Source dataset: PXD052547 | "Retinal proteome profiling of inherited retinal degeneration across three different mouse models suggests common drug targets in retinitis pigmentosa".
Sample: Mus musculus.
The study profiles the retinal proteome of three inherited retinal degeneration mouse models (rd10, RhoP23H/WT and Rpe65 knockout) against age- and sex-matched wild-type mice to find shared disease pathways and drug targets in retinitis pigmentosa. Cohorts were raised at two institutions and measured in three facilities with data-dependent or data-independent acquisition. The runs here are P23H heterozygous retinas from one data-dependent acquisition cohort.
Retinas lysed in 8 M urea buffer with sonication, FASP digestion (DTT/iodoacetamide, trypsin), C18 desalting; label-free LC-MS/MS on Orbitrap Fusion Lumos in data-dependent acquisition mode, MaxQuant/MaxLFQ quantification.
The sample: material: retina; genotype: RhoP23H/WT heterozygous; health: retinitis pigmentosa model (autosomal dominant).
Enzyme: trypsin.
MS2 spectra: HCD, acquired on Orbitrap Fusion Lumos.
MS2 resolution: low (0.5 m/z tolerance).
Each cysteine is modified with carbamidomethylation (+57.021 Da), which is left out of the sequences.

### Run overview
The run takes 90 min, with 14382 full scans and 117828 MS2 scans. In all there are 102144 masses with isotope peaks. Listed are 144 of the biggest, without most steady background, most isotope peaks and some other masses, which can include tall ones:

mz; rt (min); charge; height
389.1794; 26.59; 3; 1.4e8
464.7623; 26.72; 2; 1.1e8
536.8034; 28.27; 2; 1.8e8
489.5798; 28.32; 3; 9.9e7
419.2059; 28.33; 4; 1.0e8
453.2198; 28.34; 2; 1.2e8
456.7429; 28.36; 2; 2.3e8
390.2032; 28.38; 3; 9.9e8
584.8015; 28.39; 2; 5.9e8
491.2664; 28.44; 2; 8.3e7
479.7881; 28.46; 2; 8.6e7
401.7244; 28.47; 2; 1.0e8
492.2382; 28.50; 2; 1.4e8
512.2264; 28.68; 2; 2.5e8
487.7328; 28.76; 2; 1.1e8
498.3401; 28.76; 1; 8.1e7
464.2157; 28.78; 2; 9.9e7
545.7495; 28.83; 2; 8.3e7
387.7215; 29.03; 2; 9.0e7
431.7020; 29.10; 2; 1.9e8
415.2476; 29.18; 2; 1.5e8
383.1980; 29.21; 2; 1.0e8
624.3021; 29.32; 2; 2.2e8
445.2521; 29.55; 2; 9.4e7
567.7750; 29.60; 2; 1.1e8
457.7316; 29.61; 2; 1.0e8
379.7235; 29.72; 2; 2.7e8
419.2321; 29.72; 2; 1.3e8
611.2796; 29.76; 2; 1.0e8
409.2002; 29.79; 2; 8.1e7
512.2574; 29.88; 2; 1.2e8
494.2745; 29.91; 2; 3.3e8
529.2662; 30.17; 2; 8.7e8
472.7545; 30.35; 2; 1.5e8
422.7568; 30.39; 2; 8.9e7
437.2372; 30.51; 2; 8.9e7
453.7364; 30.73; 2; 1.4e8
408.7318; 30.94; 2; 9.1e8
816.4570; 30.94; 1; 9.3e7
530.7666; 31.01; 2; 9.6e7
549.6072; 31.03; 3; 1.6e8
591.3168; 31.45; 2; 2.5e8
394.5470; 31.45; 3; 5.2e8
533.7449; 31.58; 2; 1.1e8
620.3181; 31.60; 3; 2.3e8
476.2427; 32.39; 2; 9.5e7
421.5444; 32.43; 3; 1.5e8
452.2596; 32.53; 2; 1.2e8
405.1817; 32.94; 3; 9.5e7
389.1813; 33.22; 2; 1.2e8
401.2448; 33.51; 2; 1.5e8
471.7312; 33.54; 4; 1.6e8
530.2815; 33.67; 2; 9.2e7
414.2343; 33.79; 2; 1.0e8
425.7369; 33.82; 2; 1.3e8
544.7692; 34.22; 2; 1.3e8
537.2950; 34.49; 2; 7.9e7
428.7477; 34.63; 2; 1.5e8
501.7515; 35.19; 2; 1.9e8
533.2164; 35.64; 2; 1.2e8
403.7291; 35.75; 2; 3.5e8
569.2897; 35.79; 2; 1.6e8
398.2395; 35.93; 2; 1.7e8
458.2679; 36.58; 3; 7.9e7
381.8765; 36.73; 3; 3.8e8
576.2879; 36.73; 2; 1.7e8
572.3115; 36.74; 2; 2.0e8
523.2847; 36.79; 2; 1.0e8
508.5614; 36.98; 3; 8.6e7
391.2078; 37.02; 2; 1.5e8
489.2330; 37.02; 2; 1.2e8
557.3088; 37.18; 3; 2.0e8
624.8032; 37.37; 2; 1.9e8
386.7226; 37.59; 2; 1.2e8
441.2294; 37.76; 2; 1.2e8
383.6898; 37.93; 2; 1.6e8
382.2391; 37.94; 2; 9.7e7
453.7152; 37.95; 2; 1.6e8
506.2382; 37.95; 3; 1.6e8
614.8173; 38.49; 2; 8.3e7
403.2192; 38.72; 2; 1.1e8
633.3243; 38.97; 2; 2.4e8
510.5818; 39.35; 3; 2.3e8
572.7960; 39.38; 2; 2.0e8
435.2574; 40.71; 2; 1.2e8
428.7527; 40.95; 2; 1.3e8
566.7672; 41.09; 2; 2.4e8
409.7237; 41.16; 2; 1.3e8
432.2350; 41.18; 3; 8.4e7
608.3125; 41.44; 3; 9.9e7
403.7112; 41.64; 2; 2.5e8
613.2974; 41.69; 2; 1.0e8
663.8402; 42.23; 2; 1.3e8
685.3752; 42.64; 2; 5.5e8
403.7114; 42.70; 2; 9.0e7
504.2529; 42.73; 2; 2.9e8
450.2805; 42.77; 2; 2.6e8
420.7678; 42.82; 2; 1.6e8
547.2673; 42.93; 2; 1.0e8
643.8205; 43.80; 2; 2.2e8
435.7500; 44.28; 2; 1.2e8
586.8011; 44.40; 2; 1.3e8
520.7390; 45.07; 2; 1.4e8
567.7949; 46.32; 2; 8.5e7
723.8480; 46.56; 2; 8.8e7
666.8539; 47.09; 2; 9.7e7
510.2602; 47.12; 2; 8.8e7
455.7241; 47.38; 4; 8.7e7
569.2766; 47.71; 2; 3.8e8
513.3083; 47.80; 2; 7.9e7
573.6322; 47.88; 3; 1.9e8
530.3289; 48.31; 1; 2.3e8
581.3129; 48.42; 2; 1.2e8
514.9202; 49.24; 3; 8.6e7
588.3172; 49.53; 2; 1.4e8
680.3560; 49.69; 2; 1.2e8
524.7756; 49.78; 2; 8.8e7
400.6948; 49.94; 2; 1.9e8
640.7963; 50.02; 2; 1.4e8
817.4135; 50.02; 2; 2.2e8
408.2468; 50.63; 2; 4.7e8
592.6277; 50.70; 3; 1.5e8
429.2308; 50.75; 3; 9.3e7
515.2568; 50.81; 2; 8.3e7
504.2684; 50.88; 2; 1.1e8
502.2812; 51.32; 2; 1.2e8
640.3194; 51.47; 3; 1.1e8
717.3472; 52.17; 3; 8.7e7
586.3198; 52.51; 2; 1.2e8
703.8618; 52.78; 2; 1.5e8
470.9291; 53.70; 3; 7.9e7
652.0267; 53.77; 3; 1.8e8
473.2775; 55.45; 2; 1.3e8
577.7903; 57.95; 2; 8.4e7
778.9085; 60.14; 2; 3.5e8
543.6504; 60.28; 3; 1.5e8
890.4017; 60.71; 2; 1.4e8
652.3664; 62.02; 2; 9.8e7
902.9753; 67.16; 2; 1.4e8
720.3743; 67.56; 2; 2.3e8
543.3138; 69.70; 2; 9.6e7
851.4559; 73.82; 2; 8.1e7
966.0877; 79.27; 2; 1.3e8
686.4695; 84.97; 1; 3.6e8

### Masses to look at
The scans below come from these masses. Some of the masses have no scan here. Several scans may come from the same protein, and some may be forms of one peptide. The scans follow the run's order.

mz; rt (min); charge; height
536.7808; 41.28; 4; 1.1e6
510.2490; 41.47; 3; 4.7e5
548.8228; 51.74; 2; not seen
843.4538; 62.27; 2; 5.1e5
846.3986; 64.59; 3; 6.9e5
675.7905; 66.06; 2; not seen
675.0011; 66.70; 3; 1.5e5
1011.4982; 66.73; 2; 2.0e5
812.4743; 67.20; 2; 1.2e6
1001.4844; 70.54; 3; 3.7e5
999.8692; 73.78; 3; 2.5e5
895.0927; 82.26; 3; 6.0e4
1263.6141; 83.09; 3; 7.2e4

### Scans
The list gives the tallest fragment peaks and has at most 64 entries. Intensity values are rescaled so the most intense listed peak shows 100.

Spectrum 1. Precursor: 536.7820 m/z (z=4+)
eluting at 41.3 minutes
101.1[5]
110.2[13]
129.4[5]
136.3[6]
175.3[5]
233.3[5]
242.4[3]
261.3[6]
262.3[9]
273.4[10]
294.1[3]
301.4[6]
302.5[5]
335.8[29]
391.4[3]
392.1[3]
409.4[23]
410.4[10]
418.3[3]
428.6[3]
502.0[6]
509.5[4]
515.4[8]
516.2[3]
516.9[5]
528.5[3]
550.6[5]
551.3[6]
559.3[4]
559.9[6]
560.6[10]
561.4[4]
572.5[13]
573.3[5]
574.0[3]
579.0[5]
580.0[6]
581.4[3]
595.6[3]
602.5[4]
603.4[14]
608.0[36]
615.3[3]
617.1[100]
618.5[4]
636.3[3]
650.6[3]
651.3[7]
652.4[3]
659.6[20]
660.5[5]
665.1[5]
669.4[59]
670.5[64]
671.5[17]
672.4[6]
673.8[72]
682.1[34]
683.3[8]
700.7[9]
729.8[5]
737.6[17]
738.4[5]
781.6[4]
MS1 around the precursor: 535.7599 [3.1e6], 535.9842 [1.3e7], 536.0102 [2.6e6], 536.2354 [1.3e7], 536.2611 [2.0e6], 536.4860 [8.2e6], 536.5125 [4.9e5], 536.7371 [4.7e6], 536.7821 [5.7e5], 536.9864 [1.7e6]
Proposed peptide: no confident match

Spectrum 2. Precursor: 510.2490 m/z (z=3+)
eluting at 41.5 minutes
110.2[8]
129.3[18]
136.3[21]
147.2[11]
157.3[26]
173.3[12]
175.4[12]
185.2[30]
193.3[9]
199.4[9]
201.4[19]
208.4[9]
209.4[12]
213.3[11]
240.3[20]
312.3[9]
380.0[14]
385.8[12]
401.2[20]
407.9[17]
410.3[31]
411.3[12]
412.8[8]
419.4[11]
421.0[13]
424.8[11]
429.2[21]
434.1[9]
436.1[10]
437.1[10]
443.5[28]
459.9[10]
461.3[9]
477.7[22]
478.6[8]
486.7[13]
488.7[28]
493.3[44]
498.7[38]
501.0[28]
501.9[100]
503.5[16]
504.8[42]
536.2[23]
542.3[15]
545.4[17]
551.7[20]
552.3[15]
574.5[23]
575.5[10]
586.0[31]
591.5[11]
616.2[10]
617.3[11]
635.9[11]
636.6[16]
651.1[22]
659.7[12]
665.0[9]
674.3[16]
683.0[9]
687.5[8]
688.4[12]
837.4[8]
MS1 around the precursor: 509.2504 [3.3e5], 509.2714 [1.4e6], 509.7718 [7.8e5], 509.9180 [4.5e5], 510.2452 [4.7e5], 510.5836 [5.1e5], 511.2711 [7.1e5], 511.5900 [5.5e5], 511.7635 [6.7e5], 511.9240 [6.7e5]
Proposed peptide: EQTSELASELQ(deam)HR
Certainty: 0.90
Source protein: GRIP1-associated protein 1 (Gripap1, Q8VD04)
Labelled peaks:
110.2,immonium H
312.3,y2
385.8,y6^2+
429.2,b4-17
477.7,y8^2+
542.3,y9^2+
586.0,y10^2+
636.6,y11^2+
688.4,b6

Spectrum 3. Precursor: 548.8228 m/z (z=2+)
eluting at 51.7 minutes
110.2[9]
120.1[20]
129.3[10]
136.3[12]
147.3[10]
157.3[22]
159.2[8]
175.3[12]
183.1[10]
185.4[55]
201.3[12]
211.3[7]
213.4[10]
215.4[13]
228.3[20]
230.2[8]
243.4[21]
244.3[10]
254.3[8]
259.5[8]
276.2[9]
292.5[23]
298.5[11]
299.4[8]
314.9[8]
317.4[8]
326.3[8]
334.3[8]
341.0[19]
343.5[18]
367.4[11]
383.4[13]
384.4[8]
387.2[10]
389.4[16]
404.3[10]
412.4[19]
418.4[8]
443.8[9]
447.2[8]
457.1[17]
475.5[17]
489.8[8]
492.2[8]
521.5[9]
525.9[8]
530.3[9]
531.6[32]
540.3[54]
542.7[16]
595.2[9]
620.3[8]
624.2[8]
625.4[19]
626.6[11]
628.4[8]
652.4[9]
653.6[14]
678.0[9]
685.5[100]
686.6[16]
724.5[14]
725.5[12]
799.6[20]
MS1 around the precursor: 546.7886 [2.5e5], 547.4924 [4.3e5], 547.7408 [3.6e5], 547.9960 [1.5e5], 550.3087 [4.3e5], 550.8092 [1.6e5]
Proposed peptide: LALNPLAQEK
Certainty: 0.99
Source protein: 2',5'-phosphodiesterase 12 (Pde12, Q3TIU4)
Labelled peaks:
129.3,y1-18
147.3,y1
157.3,a2
185.4,b2
276.2,y2
343.5,y6^2+
404.3,y3
412.4,b4
457.1,y8^2+
475.5,y4
540.3,p-18^2+
685.5,y6
686.6,y6 iso1
799.6,y7

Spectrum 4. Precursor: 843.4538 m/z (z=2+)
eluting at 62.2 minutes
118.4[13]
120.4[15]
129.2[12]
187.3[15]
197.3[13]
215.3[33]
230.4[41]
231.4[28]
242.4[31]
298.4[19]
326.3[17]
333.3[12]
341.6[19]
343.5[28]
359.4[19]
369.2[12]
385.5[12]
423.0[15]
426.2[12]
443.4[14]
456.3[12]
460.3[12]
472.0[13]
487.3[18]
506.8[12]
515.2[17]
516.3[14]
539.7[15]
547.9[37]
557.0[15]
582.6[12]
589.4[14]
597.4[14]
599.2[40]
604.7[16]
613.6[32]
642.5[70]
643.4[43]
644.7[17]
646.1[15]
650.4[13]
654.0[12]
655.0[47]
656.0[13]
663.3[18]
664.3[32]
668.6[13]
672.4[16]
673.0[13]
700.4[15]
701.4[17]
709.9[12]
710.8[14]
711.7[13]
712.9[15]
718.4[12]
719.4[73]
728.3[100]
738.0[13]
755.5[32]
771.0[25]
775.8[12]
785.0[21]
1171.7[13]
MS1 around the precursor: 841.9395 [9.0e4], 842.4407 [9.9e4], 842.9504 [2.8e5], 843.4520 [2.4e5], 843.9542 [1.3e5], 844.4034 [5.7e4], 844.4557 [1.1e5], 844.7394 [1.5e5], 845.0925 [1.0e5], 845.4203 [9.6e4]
Proposed peptide: FDDHKGPTITLTQIV with an M+1 precursor
Certainty: 0.85
Labelled peaks:
118.4,y1
359.4,y3
443.4,y4-17
460.3,y4
487.3,a4
515.2,b4
613.6,b11^2+
664.3,b12^2+
672.4,a6
700.4,b6
728.3,b13^2+

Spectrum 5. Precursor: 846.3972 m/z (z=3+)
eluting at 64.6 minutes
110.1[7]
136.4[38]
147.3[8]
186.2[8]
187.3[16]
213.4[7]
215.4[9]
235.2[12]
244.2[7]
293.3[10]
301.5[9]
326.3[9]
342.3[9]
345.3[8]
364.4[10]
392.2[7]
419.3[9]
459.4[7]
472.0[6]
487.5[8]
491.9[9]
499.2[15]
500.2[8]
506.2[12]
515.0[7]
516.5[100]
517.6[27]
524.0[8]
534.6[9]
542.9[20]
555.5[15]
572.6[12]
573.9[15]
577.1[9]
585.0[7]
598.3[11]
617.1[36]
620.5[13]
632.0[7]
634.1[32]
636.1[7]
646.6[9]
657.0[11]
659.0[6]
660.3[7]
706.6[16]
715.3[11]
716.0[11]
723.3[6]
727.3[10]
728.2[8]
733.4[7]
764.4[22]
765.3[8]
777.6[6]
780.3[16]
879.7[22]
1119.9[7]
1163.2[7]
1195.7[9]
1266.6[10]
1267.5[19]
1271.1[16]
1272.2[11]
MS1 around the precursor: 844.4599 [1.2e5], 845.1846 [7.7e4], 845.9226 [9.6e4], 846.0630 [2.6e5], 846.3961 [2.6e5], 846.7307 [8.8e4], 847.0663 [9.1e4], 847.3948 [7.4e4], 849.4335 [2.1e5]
Proposed peptide: ITYHPDGPEGQAYEVDFTPPFR with an M+1 precursor
Certainty: 0.90
Source protein: Lysine--tRNA ligase (Kars1, Q99MN1)
Labelled peaks:
110.1,immonium H
136.4,immonium Y
187.3,a2
215.4,b2
364.4,b6^2+
419.3,y3
487.5,a4
516.5,y4
517.6,y4 iso1
534.6,b10^2+
598.3,b11^2+
634.1,b12^2+
636.1,y10^2+
706.6,b13-18^2+
727.3,b6 or y12-17^2+
780.3,b14^2+
879.7,y7
1195.7,b11
1266.6,b12

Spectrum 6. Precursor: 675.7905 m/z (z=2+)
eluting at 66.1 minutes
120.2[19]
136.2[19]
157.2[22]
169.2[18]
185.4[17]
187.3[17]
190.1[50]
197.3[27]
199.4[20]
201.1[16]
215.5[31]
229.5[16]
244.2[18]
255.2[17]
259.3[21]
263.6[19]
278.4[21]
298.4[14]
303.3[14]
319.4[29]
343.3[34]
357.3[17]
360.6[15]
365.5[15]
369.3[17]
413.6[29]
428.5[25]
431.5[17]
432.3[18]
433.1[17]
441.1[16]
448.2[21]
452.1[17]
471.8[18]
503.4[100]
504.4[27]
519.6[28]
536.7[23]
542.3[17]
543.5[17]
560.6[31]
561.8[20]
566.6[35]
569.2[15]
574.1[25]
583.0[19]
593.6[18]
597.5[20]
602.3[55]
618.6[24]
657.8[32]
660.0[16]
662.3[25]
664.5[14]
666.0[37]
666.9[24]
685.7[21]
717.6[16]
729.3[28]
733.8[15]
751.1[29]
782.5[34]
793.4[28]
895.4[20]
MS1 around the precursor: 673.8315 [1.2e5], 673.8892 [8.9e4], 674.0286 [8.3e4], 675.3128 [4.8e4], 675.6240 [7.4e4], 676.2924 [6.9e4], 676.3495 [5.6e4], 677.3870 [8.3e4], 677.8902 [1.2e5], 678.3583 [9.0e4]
Proposed peptide: (ac)-M(ox)EEWDVPQMK
Certainty: 0.98
Source protein: Guanine nucleotide-binding protein G(I)/G(S)/G(O) subunit gamma-13 (Gng13, Q9JMF3)
Labelled peaks:
190.1,b1
278.4,y2
448.2,b3
503.4,y4
504.4,y4 iso1
602.3,y5
717.6,y6

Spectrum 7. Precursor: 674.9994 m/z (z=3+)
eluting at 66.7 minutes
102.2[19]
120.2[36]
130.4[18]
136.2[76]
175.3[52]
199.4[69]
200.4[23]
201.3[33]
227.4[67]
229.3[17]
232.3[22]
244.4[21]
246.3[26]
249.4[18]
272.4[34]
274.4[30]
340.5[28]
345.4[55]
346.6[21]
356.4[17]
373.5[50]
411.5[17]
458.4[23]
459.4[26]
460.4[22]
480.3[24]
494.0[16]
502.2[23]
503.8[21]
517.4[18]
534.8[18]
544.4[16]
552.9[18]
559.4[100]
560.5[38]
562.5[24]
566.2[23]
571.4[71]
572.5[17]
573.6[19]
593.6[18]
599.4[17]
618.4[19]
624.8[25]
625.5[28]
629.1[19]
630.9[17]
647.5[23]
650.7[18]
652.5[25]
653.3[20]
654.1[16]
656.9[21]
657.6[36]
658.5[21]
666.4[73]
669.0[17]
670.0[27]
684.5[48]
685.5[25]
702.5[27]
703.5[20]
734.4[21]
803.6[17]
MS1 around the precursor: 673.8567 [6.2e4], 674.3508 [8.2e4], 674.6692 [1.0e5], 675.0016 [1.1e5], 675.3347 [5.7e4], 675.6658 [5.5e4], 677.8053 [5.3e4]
Proposed peptide: ILIACLYEENEDGEVVR with an M+1 precursor
Certainty: 0.85
Source protein: Vesicular inhibitory amino acid transporter (Slc32a1, O35633)
Labelled peaks:
136.2,immonium Y
175.3,y1
199.4,a2
227.4,b2
274.4,y2
340.5,b3
356.4,y3-17
373.5,y3
411.5,b4
459.4,y8^2+
559.4,y5
560.5,y5 iso1
571.4,b5
572.5,b5 iso1
669.0,p-18^3+
670.0,y11^2+
684.5,b6
685.5,b6 iso1
803.6,y7

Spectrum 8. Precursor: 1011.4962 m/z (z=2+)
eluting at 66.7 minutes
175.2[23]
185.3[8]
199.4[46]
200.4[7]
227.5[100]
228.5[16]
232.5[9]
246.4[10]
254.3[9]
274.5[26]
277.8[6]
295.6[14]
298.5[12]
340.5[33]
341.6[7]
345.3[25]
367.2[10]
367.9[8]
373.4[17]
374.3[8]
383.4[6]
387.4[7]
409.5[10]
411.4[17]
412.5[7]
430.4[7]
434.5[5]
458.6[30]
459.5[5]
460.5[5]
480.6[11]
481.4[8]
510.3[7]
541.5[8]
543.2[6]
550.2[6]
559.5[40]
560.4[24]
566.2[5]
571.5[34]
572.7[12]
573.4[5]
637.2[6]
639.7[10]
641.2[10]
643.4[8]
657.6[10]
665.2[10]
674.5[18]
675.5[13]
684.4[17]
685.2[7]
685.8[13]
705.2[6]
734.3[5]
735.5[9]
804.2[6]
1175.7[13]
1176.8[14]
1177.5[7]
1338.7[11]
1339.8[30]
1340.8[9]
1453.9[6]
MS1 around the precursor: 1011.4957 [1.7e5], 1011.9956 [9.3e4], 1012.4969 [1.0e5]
Proposed peptide: ILIACLYEENEDGEVVR
Certainty: 0.99
Source protein: Vesicular inhibitory amino acid transporter (Slc32a1, O35633)
Labelled peaks:
175.2,y1
199.4,a2
227.5,b2
274.5,y2
340.5,b3
373.4,y3
383.4,a4
411.4,b4
541.5,y5-18
559.5,y5
571.5,b5
657.6,y6-17
674.5,y6
1175.7,y10
1338.7,y11

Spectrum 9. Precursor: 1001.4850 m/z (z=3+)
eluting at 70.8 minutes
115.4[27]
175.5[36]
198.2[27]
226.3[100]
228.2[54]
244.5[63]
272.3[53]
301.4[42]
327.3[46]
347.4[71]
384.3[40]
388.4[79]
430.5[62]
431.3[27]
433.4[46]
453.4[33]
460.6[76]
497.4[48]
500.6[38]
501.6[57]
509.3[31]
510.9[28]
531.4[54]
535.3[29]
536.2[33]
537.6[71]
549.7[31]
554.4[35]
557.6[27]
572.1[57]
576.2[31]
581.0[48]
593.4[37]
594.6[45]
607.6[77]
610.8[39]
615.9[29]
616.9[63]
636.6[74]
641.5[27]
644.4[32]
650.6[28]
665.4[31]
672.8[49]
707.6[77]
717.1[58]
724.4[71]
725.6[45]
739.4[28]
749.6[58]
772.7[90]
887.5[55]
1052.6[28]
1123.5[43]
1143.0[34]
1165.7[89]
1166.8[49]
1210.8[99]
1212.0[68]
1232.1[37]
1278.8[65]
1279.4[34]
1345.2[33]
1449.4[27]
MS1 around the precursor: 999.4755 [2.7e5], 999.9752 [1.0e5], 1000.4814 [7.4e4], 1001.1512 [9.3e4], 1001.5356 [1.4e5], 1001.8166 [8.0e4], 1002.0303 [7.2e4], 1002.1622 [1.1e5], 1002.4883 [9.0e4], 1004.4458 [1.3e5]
Proposed peptide: YRLPSNVDQSALSCSLSADGMLTFSGPK with an M+1 precursor
Certainty: 0.80
Source protein: Alpha-crystallin A chain (Cryaa, P24622), if the peptide is right
Labelled peaks:
226.3,y2-18
244.5,y2
301.4,y3
388.4,y4
433.4,b3
535.3,y5
537.6,b9^2+
581.0,b10^2+
636.6,y6
749.6,y7
1052.6,y10
1123.5,y11
1210.8,y12

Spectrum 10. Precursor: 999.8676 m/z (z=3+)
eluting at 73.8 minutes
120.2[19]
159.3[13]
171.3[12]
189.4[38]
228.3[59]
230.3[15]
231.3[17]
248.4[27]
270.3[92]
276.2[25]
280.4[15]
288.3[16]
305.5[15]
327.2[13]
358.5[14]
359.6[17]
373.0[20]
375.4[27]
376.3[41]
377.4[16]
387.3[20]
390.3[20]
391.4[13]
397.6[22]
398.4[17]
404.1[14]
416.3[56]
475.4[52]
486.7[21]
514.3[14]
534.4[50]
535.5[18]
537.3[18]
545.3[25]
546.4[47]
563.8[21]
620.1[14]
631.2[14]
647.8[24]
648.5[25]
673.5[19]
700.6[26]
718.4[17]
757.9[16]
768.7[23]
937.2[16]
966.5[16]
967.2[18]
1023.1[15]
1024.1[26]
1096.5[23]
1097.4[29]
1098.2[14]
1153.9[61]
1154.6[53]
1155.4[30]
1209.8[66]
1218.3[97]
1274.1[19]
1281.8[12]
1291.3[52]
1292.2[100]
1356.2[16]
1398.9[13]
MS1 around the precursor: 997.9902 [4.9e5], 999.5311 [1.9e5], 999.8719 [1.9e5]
Proposed peptide: TSVQFQNFLPTVVHPGDLQTQLAVQTK with an M+1 precursor
Certainty: 0.75
Other possibilities: TSVQFQN(deam)FLPTVVHPGDLQTQLAVQTK [0.10]
Source protein: AP-2 complex subunit alpha-1 (Ap2a1, P17426)
Labelled peaks (best match):
120.2,immonium F
171.3,b2-18
189.4,b2
230.3,y2-18
248.4,y2
270.3,b3-18
288.3,b3
376.3,y3
416.3,b4
475.4,y4
546.4,y5
768.7,y14^2+
937.2,y25^3+
1023.1,y19^2+
1153.9,y21^2+
1291.3,y23^2+
1398.9,y13

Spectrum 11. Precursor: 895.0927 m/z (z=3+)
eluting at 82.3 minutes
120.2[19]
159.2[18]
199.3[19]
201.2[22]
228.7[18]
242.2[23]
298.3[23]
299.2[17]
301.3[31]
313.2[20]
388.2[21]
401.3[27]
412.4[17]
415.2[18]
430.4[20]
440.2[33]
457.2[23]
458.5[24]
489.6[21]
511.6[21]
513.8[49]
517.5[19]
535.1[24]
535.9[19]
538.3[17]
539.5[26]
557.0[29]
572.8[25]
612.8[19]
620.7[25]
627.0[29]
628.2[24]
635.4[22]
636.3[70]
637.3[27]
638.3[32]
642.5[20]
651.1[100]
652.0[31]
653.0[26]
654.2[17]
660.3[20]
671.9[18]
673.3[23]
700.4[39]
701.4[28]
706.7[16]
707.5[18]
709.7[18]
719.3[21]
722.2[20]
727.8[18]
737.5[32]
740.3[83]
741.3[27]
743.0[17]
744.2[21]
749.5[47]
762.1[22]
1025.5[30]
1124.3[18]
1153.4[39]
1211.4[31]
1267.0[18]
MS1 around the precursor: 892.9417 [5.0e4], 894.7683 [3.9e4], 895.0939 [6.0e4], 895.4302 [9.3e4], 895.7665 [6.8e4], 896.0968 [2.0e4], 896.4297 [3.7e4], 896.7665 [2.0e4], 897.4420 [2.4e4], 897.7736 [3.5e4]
Proposed peptide: LPSNVDQ(deam)SALSCSLSADGMLTFSGPK
Certainty: 0.20
Other possibilities: LPSNVDQSALSCSLSADGMLTFSGPK with an M+1 precursor [0.15]; LPSN(deam)VDQSALSCSLSADGMLTFSGPK [0.05]
Source protein: Alpha-crystallin A chain (Cryaa, P24622), if the peptide is right
Labelled peaks (best match):
120.2,immonium F
298.3,b3
301.3,y3
388.2,y4
412.4,b4
513.8,b10^2+
535.1,y5
636.3,y6
637.3,y6 iso1
671.9,b13-18^2+
737.5,b14^2+
749.5,y7

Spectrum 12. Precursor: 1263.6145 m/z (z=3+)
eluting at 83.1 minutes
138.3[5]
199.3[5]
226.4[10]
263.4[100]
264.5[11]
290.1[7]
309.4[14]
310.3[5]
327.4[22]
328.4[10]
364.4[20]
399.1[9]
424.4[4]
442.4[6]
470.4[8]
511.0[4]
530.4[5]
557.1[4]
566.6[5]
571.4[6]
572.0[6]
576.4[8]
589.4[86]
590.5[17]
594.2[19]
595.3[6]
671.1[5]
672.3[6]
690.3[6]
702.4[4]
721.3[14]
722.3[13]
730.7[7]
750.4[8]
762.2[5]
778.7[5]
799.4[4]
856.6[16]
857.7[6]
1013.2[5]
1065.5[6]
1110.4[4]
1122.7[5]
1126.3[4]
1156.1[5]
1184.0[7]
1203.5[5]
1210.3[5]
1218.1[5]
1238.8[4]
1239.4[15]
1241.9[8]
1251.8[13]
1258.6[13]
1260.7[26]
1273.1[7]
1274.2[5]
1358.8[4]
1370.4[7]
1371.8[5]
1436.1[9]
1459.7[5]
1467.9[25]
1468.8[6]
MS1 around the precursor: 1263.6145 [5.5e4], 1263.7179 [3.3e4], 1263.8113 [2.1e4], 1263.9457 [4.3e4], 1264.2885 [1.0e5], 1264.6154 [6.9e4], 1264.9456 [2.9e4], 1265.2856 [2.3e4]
Proposed peptide: AM(ox)AALTDHPYASLTLPDDAASDCLFLRPGLPGATPF
Certainty: 0.90
Source protein: Putative hydrolase DDAH2 (Ddah2, Q99LD8)
Labelled peaks:
263.4,y2
290.1,b3
364.4,y3
589.4,y6
590.5,y6 iso1
702.4,y7
730.7,b14^2+
856.6,y9
857.7,y9 iso1
1122.7,b22^2+
1358.8,b13

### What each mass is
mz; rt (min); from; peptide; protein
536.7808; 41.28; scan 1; unlabelled; -
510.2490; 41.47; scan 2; EQTSELASELQ(deam)HR; Gripap1
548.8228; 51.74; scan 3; LALNPLAQEK; Pde12
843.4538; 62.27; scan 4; FDDHKGPTITLTQIV with an M+1 precursor; -
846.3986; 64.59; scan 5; ITYHPDGPEGQAYEVDFTPPFR with an M+1 precursor; Kars1
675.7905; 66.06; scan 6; (ac)-M(ox)EEWDVPQMK; Gng13
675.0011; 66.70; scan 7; ILIACLYEENEDGEVVR with an M+1 precursor; Slc32a1
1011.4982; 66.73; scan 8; ILIACLYEENEDGEVVR; Slc32a1
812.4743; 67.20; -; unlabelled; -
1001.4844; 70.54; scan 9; YRLPSNVDQSALSCSLSADGMLTFSGPK with an M+1 precursor (uncertain); Cryaa, if the peptide is right
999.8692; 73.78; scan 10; TSVQFQNFLPTVVHPGDLQTQLAVQTK with an M+1 precursor (uncertain); Ap2a1
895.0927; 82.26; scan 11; LPSNVDQ(deam)SALSCSLSADGMLTFSGPK (only a guess); Cryaa, if the peptide is right
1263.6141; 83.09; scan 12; AM(ox)AALTDHPYASLTLPDDAASDCLFLRPGLPGATPF; Ddah2